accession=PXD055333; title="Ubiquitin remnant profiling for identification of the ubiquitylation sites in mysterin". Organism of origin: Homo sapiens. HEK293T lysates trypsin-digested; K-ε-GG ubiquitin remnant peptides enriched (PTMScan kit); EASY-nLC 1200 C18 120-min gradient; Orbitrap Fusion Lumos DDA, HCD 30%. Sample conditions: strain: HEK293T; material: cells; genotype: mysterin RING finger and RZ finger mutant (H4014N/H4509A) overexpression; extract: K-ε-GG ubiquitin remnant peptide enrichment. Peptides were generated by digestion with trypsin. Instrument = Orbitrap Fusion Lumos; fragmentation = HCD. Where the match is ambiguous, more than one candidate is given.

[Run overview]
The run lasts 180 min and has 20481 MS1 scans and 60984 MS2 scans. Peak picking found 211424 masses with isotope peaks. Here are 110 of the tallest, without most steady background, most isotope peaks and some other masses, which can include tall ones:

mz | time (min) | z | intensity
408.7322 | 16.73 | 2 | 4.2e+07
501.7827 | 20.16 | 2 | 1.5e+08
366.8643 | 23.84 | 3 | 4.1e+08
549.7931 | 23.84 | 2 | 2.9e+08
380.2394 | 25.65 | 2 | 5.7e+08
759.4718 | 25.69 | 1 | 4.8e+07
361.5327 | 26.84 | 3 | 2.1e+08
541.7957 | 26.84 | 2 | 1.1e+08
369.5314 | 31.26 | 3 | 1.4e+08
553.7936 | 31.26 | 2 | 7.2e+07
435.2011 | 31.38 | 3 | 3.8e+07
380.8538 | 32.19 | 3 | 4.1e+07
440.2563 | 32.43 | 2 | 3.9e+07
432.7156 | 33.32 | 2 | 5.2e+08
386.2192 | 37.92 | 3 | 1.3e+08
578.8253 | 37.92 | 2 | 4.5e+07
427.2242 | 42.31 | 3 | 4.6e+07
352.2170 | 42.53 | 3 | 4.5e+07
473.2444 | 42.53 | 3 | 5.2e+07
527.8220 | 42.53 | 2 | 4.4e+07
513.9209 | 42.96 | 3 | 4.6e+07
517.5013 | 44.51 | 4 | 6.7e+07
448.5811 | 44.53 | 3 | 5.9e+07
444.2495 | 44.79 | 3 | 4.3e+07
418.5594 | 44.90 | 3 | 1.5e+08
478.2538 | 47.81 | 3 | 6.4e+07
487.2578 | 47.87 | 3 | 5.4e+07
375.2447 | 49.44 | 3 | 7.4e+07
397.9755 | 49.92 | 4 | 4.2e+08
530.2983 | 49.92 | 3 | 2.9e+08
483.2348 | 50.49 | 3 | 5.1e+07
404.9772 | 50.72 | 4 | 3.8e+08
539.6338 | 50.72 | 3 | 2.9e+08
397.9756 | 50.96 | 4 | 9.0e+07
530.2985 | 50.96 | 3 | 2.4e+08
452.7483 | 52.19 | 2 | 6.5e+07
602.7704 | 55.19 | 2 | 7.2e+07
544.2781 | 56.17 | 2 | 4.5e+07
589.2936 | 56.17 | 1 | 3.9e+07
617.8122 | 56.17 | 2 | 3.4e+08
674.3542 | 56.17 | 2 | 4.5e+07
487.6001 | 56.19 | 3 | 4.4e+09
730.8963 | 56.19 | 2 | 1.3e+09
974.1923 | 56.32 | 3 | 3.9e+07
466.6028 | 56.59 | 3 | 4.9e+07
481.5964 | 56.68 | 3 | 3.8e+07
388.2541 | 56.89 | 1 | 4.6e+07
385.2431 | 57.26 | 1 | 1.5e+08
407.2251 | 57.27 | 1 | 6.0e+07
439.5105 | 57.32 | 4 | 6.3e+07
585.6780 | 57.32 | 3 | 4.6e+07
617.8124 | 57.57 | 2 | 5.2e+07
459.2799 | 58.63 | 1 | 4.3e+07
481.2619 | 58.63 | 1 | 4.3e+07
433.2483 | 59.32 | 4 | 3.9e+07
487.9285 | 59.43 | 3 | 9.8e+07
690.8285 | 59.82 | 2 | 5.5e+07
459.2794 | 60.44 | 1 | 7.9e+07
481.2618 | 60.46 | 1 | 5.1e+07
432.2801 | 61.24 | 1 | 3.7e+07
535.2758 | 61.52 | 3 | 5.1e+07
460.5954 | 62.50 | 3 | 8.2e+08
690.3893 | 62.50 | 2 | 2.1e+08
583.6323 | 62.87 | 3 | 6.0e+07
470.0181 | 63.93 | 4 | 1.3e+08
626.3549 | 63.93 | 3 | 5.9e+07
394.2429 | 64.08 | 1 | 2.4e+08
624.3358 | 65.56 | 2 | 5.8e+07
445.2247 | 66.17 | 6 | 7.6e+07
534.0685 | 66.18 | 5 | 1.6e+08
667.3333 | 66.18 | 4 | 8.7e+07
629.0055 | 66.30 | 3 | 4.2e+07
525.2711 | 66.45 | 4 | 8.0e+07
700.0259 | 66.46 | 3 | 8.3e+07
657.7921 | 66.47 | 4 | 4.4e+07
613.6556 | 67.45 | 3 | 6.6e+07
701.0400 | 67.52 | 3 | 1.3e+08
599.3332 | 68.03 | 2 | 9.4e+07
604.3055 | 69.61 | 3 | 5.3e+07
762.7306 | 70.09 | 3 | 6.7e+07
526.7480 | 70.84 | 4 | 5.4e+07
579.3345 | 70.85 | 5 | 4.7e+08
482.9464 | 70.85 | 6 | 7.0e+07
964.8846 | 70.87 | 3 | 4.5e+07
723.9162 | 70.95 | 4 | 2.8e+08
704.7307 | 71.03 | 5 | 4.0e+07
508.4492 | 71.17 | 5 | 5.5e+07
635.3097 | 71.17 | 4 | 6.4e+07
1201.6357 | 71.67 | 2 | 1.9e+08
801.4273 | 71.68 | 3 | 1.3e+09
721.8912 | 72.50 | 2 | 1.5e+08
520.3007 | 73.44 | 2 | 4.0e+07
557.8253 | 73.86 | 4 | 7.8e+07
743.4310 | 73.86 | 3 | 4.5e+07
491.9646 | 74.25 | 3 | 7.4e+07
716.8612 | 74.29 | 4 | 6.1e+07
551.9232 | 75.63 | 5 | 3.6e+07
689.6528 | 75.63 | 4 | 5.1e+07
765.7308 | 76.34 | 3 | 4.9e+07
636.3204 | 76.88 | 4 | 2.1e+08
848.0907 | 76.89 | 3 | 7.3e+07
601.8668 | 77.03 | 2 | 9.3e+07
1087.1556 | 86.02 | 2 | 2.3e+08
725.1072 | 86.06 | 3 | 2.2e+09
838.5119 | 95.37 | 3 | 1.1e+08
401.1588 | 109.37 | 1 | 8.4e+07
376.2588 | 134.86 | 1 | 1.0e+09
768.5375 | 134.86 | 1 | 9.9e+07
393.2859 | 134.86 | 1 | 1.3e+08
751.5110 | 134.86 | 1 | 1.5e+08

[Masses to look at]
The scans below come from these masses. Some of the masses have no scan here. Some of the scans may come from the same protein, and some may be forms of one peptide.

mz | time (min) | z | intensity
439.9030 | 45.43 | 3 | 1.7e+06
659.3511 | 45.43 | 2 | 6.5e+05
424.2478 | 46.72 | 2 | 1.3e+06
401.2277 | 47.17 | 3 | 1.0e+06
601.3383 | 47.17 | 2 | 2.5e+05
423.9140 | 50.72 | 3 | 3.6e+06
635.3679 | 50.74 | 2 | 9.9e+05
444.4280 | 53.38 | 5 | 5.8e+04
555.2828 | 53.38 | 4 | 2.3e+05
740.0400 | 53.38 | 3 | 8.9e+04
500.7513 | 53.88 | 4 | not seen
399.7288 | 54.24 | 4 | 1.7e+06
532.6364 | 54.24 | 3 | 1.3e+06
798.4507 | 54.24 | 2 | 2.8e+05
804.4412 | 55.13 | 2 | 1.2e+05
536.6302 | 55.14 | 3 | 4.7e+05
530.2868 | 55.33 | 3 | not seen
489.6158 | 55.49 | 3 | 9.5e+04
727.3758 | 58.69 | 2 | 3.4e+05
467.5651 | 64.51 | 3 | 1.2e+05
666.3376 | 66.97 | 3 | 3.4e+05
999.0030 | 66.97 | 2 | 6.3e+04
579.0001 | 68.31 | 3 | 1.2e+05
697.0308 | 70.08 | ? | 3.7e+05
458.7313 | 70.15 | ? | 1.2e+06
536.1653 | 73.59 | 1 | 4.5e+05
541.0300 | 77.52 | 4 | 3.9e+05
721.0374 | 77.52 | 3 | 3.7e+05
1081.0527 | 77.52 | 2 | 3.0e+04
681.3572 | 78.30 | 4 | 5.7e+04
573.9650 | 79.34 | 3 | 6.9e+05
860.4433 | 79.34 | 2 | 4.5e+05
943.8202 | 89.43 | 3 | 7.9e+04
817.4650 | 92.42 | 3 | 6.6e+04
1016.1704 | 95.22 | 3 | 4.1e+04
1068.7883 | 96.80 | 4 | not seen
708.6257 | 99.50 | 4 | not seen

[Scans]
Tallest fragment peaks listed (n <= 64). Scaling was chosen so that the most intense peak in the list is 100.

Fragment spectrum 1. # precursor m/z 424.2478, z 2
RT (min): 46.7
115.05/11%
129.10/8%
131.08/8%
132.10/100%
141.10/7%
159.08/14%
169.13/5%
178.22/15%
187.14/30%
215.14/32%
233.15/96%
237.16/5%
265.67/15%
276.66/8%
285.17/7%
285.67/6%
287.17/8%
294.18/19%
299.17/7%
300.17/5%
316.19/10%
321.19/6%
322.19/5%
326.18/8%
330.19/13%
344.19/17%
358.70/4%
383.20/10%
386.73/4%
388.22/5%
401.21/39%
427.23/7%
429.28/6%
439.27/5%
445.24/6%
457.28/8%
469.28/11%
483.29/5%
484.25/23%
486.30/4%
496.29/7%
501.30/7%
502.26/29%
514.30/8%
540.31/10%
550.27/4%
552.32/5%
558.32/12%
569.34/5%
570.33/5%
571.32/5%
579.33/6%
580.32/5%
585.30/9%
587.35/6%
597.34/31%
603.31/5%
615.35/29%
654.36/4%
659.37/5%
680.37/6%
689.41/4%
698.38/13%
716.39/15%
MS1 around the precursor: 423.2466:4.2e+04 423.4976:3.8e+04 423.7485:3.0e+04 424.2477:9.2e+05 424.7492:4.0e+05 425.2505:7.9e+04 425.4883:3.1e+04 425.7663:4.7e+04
Fragment assignments: nothing assigned
Proposed peptide: unassigned

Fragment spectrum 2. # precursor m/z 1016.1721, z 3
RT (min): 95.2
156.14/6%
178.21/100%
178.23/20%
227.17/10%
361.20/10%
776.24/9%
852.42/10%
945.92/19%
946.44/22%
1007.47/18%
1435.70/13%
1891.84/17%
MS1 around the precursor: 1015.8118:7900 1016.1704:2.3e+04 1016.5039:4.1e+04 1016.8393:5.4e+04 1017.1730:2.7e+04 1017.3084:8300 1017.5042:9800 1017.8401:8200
Fragment assignments: {"361.20": "y_2+", "1007.47": "y_7+", "945.92": "y_16++", "227.17": "b_2+"}
Proposed peptide: ILLSVVSMLAEPNDESGANVDASK(gg)MWR
Estimated confidence: 0.60
Also possible: none

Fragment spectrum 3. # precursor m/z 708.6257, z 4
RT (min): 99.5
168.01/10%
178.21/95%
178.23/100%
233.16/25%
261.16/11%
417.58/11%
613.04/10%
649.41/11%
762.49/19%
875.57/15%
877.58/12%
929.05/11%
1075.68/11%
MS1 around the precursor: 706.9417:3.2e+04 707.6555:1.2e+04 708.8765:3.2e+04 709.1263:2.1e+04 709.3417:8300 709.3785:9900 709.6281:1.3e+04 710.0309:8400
Fragment assignments: {"649.41": "y_5+", "762.49": "y_6+", "875.57": "y_7+", "1075.68": "y_9+", "261.16": "b_2+", "233.16": "a_2+"}
Proposed peptide: LFDSIC(cam)NNKWFTETSIILFLNKK
Estimated confidence: 0.60
Also possible: none

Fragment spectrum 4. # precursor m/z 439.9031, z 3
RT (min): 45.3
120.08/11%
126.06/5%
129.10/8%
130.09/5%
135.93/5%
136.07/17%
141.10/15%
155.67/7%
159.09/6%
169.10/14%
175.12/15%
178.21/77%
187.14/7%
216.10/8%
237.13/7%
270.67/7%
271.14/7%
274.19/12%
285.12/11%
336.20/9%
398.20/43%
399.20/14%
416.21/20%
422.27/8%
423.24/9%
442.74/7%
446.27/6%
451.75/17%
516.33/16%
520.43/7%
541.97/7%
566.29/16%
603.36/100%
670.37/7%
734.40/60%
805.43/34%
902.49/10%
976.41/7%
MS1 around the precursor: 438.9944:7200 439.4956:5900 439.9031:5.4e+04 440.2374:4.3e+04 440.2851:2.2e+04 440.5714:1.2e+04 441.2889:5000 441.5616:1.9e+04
Fragment assignments: {"175.12": "y_1+", "274.19": "y_2+", "516.33": "y_3+", "603.36": "y_4+", "734.40": "y_5+", "805.43": "y_6+", "902.49": "y_7+", "451.75": "y_7++", "216.10": "b_2+", "416.21": "b_4+", "442.74": "y_7-H2O++", "285.12": "b_3-H2O+", "398.20": "b_4-H2O+", "566.29": "b_6-H2O+", "141.10": "internal-PA-CO", "169.10": "internal-PA"}
Proposed peptide: QSSLPAMSK(gg)VR
Estimated confidence: 0.99
Also possible: none

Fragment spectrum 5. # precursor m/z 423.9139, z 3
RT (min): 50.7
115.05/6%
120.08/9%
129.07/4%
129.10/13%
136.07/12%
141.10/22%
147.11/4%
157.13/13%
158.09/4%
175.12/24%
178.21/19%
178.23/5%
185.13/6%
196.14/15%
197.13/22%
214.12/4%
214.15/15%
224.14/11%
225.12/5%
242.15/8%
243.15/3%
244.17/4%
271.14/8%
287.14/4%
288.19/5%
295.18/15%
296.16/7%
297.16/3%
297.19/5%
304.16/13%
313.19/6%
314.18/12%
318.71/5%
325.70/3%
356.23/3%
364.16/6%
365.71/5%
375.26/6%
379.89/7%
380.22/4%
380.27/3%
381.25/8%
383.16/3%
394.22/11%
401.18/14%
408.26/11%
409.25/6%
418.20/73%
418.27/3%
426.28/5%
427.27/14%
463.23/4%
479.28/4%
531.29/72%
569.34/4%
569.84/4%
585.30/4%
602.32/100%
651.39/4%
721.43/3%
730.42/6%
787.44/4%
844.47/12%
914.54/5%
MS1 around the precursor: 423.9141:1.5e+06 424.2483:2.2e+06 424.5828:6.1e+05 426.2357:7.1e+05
Fragment assignments: {"175.12": "y_1+", "304.16": "y_2+", "418.20": "y_3+", "531.29": "y_4+", "602.32": "y_5+", "844.47": "y_6+", "479.28": "y_7++", "242.15": "b_2+", "313.19": "b_3+", "158.09": "y_1-NH3+", "287.14": "y_2-NH3+", "401.18": "y_3-NH3+", "585.30": "y_5-NH3+", "224.14": "b_2-H2O+", "225.12": "b_2-NH3+", "295.18": "b_3-H2O+", "296.16": "b_3-NH3+", "408.26": "b_4-H2O+", "325.70": "b_5-H2O++", "721.43": "b_6-H2O+", "214.15": "a_2+", "157.13": "internal-LA-CO", "185.13": "internal-LA", "314.18": "internal-K(gg)A", "356.23": "internal-LK(gg)", "427.27": "internal-ALK(gg)"}
Proposed peptide: QLALK(gg)ALNER
Estimated confidence: 0.99
Also possible: none

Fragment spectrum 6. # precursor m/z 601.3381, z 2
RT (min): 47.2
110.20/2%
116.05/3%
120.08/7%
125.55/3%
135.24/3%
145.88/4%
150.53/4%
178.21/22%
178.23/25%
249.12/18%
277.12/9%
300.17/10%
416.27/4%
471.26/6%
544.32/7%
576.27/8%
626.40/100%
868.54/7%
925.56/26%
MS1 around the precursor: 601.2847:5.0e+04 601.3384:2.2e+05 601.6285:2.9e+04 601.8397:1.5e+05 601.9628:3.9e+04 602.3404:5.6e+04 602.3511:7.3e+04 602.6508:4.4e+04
Fragment assignments: {"626.40": "y_5+", "868.54": "y_6+", "925.56": "y_7+", "277.12": "b_2+", "576.27": "b_4+", "249.12": "a_2+", "300.17": "internal-GK(gg)", "120.08": "immonium F"}
Proposed peptide: FEGK(gg)PLLQR
Estimated confidence: 0.99
Also possible: none

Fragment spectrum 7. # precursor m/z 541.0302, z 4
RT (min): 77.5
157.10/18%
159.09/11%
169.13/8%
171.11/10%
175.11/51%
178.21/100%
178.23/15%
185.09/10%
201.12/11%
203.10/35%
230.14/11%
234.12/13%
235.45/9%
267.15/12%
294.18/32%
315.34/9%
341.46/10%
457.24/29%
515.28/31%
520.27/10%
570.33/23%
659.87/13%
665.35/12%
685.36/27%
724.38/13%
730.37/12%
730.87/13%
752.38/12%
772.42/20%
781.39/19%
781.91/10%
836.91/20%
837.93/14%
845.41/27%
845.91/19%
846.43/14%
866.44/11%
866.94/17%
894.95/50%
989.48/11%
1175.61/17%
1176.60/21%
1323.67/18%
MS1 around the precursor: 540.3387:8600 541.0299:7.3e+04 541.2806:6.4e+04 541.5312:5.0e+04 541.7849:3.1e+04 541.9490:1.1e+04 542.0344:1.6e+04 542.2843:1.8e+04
Fragment assignments: {"294.18": "y_2+", "457.24": "y_3+", "570.33": "y_4+", "685.36": "y_5+", "1175.61": "y_8+", "730.37": "y_10++", "845.41": "y_12++", "894.95": "y_13++", "203.10": "b_2+", "836.91": "y_12-NH3++", "185.09": "b_2-H2O+", "175.11": "a_2+", "730.87": "y_10++ isotope", "1176.60": "y_8+ isotope"}
Proposed peptide: TTGIVETHFTFK(gg)DLYFK
Estimated confidence: 0.99
Also possible: none

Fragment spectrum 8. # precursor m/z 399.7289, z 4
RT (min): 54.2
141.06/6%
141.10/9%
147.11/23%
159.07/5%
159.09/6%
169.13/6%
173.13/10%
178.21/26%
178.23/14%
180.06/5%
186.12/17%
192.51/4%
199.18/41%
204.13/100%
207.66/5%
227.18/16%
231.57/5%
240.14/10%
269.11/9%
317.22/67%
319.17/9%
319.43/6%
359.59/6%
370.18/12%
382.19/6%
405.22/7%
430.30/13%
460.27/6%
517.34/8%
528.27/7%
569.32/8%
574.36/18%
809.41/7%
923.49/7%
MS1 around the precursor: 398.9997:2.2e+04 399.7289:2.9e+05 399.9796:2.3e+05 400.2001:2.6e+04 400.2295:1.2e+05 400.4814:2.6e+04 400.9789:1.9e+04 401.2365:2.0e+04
Fragment assignments: {"147.11": "y_1+", "204.13": "y_2+", "317.22": "y_3+", "430.30": "y_4+", "517.34": "y_5+", "574.36": "y_6+", "227.18": "b_2+", "923.49": "b_7+", "186.12": "y_2-H2O+", "199.18": "a_2+", "269.11": "internal-MH", "382.19": "internal-LMH"}
Proposed peptide: LLMHGK(gg)EVGSIIGK
Estimated confidence: 0.99
Also possible: none

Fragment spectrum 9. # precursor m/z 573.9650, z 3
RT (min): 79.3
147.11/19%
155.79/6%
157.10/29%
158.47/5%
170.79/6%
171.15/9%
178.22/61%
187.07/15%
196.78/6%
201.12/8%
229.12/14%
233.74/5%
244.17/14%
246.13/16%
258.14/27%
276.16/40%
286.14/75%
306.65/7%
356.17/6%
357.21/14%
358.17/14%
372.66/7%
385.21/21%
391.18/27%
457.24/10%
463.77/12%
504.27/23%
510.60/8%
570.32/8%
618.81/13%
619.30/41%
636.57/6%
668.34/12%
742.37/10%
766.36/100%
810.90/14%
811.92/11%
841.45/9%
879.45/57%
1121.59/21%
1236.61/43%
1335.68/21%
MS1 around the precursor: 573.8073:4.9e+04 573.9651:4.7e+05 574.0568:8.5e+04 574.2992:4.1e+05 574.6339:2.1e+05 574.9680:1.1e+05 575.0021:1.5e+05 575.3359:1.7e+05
Fragment assignments: {"147.11": "y_1+", "276.16": "y_2+", "391.18": "y_3+", "504.27": "y_4+", "619.30": "y_5+", "766.36": "y_6+", "879.45": "y_7+", "1121.59": "y_8+", "1236.61": "y_9+", "618.81": "y_9++", "1335.68": "y_10+", "668.34": "y_10++", "810.90": "y_13++", "157.10": "b_2+", "286.14": "b_3+", "385.21": "b_4+", "841.45": "b_7+", "258.14": "a_3+", "357.21": "a_4+", "187.07": "internal-GE", "201.12": "internal-EV-CO", "229.12": "internal-EV", "358.17": "internal-DK(gg)", "570.32": "internal-VDK(gg)L"}
Proposed peptide: VGEVVDK(gg)LFDLDEK
Estimated confidence: 0.99
Also possible: none

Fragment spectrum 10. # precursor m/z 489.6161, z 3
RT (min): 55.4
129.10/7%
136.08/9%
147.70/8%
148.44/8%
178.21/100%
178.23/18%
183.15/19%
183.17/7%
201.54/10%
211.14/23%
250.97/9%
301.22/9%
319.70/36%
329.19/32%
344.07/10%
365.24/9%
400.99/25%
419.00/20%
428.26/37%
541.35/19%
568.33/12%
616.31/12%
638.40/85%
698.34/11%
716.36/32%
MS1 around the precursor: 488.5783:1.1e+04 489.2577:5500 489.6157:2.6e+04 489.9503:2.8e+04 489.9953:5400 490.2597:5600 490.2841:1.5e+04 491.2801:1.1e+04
Fragment assignments: {"329.19": "y_3+", "428.26": "y_4+", "541.35": "y_5+", "638.40": "y_6+", "319.70": "y_6++", "716.36": "b_6+", "698.34": "b_6-H2O+", "183.15": "internal-IP-CO", "211.14": "internal-IP"}
Proposed peptide: TK(gg)AEATIPLVPGR
Estimated confidence: 0.90
Also possible: none

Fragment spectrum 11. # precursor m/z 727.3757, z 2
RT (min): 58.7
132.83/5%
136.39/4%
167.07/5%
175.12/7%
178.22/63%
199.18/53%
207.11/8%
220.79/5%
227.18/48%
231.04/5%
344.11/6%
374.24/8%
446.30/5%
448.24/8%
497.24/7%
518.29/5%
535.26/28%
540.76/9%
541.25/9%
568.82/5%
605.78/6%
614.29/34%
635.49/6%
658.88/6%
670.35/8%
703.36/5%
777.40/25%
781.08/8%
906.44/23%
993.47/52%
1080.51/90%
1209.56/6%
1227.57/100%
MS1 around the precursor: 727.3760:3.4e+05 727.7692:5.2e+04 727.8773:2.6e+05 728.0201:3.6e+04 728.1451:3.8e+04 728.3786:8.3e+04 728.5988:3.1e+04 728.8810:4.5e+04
Fragment assignments: {"175.12": "y_1+", "448.24": "y_3+", "535.26": "y_4+", "777.40": "y_5+", "906.44": "y_6+", "993.47": "y_7+", "497.24": "y_7++", "1080.51": "y_8+", "540.76": "y_8++", "1227.57": "y_9+", "614.29": "y_9++", "227.18": "b_2+", "374.24": "b_3+", "1209.56": "y_9-H2O+", "605.78": "y_9-NH3++", "199.18": "a_2+"}
Proposed peptide: LLFSSEK(gg)SSWR
Estimated confidence: 0.99
Also possible: none

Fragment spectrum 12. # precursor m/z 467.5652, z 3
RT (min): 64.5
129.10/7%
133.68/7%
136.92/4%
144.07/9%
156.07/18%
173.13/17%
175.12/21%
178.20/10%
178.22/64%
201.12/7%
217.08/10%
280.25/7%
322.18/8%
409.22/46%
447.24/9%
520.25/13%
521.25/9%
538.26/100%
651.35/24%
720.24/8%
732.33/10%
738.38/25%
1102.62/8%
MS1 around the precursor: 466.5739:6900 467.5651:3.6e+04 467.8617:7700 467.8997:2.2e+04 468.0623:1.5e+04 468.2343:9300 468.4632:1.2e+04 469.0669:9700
Fragment assignments: {"175.12": "y_1+", "322.18": "y_2+", "409.22": "y_3+", "538.26": "y_4+", "651.35": "y_5+", "738.38": "y_6+", "217.08": "b_2+", "520.25": "y_4-H2O+", "732.33": "b_6-H2O+", "173.13": "internal-SL-CO", "201.12": "internal-SL", "447.24": "internal-K(gg)GF"}
Proposed peptide: DTK(gg)GFSLESFR
Estimated confidence: 0.99
Also possible: none

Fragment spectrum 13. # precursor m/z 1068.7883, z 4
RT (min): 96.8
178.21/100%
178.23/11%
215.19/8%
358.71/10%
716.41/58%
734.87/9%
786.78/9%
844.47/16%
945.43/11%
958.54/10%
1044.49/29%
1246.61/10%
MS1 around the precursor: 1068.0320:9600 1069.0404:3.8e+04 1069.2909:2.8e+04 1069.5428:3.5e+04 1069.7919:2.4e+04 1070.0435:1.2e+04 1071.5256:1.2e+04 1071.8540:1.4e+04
Fragment assignments: {"716.41": "y_6+", "358.71": "y_6++", "844.47": "y_7+", "1246.61": "y_21++", "945.43": "b_8+", "1044.49": "b_9+"}
Proposed peptide: NHDHQEIAVPVANLK(gg)LSC(cam)QPMLSLDDFQLQPPVTFR
Estimated confidence: 0.60
Also possible: none

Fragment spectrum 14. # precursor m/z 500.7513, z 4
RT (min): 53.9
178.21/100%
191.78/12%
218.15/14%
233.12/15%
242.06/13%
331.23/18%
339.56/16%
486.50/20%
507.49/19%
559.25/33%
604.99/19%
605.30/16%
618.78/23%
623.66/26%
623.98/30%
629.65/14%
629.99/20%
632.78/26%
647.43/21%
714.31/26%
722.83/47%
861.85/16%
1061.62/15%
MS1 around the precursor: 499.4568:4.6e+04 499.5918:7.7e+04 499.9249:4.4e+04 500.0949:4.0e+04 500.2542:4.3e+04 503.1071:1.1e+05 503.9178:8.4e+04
Fragment assignments: {"218.15": "y_2+", "331.23": "y_3+", "623.66": "y_13+++", "559.25": "b_8++", "632.78": "b_9++", "714.31": "b_10++"}
Proposed peptide: MWRDDREQFYK(gg)IAK
Estimated confidence: 0.90
Also possible: none

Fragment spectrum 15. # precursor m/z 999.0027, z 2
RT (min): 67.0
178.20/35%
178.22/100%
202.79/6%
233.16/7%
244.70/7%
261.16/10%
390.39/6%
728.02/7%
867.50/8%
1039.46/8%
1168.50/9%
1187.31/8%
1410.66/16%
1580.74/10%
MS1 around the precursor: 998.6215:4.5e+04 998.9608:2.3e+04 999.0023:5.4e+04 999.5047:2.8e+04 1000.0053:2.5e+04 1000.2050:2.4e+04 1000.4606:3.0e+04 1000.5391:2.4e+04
Fragment assignments: {"1039.46": "y_8+", "1168.50": "y_9+", "1580.74": "y_12+", "261.16": "b_2+", "233.16": "a_2+"}
Proposed peptide: IFVGGIK(gg)EDTEEYNLR
Estimated confidence: 0.90
Also possible: none

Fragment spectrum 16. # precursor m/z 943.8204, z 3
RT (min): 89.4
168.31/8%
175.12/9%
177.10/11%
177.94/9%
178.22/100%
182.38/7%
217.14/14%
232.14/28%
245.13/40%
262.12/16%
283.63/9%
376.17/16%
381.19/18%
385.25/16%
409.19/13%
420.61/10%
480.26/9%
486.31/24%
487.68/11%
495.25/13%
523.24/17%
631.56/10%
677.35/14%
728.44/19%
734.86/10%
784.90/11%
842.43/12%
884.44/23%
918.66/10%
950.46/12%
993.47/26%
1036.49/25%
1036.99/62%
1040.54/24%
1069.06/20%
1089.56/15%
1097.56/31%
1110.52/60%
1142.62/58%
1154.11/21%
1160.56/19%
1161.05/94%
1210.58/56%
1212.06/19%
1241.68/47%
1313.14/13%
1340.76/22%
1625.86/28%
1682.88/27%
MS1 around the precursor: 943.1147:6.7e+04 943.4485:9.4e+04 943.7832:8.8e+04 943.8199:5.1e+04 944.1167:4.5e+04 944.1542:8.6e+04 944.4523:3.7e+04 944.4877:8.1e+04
Fragment assignments: {"175.12": "y_1+", "385.25": "y_3+", "486.31": "y_4+", "728.44": "y_5+", "1142.62": "y_9+", "1241.68": "y_10+", "1340.76": "y_11+", "1625.86": "y_14+", "1682.88": "y_15+", "1040.54": "y_19++", "1069.06": "y_20++", "1097.56": "y_21++", "1154.11": "y_22++", "245.13": "b_2+", "376.17": "b_3+", "523.24": "b_4+", "217.14": "a_2+", "495.25": "a_4+"}
Proposed peptide: IMMFIGGPATQGPGMVVGDELK(gg)TPIR
Estimated confidence: 0.99
Also possible: none

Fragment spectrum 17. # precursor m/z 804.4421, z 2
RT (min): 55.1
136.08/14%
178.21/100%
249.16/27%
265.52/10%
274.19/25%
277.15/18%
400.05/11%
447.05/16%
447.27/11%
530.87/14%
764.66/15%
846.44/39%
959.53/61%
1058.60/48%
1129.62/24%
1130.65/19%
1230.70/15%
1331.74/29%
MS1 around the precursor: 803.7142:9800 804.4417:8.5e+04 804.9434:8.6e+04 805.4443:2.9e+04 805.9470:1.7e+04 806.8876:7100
Fragment assignments: {"274.19": "y_2+", "846.44": "y_6+", "959.53": "y_7+", "1058.60": "y_8+", "1129.62": "y_9+", "1230.70": "y_10+", "1331.74": "y_11+", "277.15": "b_2+", "249.16": "a_2+", "136.08": "immonium Y"}
Proposed peptide: YLTTAVITNK(gg)DVR
Estimated confidence: 0.99
Also possible: none

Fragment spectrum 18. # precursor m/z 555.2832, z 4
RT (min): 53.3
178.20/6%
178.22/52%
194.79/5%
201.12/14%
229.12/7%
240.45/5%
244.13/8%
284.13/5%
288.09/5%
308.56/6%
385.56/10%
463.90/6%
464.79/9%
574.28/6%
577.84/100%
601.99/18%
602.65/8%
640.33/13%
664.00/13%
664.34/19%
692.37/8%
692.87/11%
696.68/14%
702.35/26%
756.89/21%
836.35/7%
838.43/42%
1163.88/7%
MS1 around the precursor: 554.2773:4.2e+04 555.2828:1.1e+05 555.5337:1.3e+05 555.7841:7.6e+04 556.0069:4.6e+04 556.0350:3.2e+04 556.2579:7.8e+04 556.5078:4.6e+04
Fragment assignments: {"464.79": "y_6++", "577.84": "y_8++", "385.56": "y_8+++", "692.37": "y_10++", "756.89": "y_11++", "838.43": "y_12++", "601.99": "y_13+++", "640.33": "y_14+++", "664.00": "y_15+++", "702.35": "y_16+++", "229.12": "b_2+", "201.12": "a_2+", "244.13": "internal-DK", "664.34": "y_15+++ isotope", "692.87": "y_10++ isotope"}
Proposed peptide: LDADKYENDPELEK(gg)IRR
Estimated confidence: 0.99
Also possible: none

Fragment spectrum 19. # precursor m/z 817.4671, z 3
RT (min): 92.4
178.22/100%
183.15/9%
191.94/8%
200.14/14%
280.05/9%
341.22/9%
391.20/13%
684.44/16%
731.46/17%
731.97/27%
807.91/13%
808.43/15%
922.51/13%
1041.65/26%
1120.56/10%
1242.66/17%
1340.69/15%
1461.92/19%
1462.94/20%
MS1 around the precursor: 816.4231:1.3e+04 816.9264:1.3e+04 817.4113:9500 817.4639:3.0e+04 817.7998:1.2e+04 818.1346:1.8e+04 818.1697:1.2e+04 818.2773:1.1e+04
Fragment assignments: {"684.44": "y_5+", "1041.65": "y_8+", "1461.92": "y_12+", "731.46": "y_12++", "341.22": "b_3+", "200.14": "a_2+", "731.97": "y_12++ isotope"}
Proposed peptide: NILSSQSMQPPIIPLFPVVK(gg)K
Estimated confidence: 0.55
Also possible: NILSSQSMQPPIIPLFPVVKK(gg) (0.05)

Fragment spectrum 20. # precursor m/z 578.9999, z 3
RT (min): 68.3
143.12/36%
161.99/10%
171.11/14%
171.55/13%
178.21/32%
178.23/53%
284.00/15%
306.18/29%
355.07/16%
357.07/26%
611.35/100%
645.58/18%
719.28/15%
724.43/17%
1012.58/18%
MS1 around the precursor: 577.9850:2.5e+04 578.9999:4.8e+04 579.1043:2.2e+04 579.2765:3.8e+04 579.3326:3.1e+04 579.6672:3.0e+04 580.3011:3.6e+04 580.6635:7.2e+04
Fragment assignments: {"611.35": "y_5+", "306.18": "y_5++", "724.43": "y_6+", "171.11": "b_2+", "143.12": "a_2+"}
Proposed peptide: AVSAVK(gg)NINLPEIPR
Estimated confidence: 0.60
Also possible: none

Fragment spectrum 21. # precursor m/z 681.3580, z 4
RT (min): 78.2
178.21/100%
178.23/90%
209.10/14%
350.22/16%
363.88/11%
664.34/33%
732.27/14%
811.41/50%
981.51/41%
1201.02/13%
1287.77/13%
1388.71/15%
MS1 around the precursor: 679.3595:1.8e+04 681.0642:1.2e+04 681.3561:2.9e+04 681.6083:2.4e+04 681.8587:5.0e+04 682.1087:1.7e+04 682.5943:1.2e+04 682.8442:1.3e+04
Fragment assignments: {"664.34": "y_5+", "811.41": "y_6+", "981.51": "y_8+", "350.22": "b_3+"}
Proposed peptide: VLHAAASAGEHEK(gg)VVQGLFDNFLR
Estimated confidence: 0.60
Also possible: none

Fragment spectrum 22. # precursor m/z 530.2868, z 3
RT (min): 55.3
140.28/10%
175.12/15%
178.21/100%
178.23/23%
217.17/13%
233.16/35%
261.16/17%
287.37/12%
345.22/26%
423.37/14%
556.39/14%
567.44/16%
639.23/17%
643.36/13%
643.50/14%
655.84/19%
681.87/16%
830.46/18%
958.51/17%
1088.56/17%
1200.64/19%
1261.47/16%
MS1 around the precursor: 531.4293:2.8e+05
Fragment assignments: {"175.12": "y_1+", "345.22": "y_3+", "830.46": "y_6+", "958.51": "y_7+", "1200.64": "y_9+", "261.16": "b_2+", "655.84": "y_10-H2O++", "233.16": "a_2+"}
Proposed peptide: IFQLEQENK(gg)GLR
Estimated confidence: 0.99
Also possible: none

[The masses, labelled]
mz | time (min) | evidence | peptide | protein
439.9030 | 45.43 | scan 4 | QSSLPAMSK(gg)VR | WLS
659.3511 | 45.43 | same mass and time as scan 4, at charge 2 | QSSLPAMSK(gg)VR | WLS
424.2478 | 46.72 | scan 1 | unlabelled | -
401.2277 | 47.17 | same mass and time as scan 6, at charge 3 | FEGK(gg)PLLQR | BOLA2
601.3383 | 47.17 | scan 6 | FEGK(gg)PLLQR | BOLA2
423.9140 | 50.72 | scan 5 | QLALK(gg)ALNER | TMEM115
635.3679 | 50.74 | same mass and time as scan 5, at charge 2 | QLALK(gg)ALNER | TMEM115
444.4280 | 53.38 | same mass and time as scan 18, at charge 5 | LDADKYENDPELEK(gg)IRR | ADI1
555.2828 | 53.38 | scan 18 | LDADKYENDPELEK(gg)IRR | ADI1
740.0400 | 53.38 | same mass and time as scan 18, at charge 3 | LDADKYENDPELEK(gg)IRR | ADI1
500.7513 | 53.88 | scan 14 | MWRDDREQFYK(gg)IAK | UBE2G2
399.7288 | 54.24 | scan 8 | LLMHGK(gg)EVGSIIGK | PCBP2 (or a close relative)
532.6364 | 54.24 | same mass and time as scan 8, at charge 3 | LLMHGK(gg)EVGSIIGK | PCBP2 (or a close relative)
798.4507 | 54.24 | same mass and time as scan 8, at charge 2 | LLMHGK(gg)EVGSIIGK | PCBP2 (or a close relative)
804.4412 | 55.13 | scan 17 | YLTTAVITNK(gg)DVR | EIF3E
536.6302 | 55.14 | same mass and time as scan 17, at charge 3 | YLTTAVITNK(gg)DVR | EIF3E
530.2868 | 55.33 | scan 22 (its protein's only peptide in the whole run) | IFQLEQENK(gg)GLR | FGFR1OP2 (rests on one peptide)
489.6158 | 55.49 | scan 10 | TK(gg)AEATIPLVPGR | NDFIP1
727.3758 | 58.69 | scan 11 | LLFSSEK(gg)SSWR | MINDY3
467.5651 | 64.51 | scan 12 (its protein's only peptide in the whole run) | DTK(gg)GFSLESFR | DSN1 (rests on one peptide)
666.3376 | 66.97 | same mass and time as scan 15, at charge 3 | IFVGGIK(gg)EDTEEYNLR | HNRNPA3
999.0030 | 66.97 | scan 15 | IFVGGIK(gg)EDTEEYNLR | HNRNPA3
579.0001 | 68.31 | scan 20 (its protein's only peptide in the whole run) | AVSAVK(gg)NINLPEIPR (uncertain) | ARPIN (or a close relative), if the peptide is right (rests on one peptide)
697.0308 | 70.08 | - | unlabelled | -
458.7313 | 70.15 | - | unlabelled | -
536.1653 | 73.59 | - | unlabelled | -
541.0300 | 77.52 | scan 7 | TTGIVETHFTFK(gg)DLYFK | GNAI3
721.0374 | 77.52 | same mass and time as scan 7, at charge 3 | TTGIVETHFTFK(gg)DLYFK | GNAI3
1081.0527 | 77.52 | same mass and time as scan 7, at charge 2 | TTGIVETHFTFK(gg)DLYFK | GNAI3
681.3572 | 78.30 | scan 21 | VLHAAASAGEHEK(gg)VVQGLFDNFLR (uncertain) | CHTF18, if the peptide is right
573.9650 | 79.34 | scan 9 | VGEVVDK(gg)LFDLDEK | SAAL1
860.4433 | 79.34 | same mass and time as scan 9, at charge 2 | VGEVVDK(gg)LFDLDEK | SAAL1
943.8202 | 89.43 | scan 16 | IMMFIGGPATQGPGMVVGDELK(gg)TPIR | SEC23A
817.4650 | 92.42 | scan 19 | NILSSQSMQPPIIPLFPVVK(gg)K (uncertain) | RAPGEF6, if the peptide is right
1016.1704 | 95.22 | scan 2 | ILLSVVSMLAEPNDESGANVDASK(gg)MWR (uncertain) | UBE2G2, if the peptide is right
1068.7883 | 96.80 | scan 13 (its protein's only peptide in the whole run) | NHDHQEIAVPVANLK(gg)LSC(cam)QPMLSLDDFQLQPPVTFR (uncertain) | NPM3, if the peptide is right (rests on one peptide)
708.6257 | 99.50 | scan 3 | LFDSIC(cam)NNKWFTETSIILFLNKK (uncertain) | GNAI3, if the peptide is right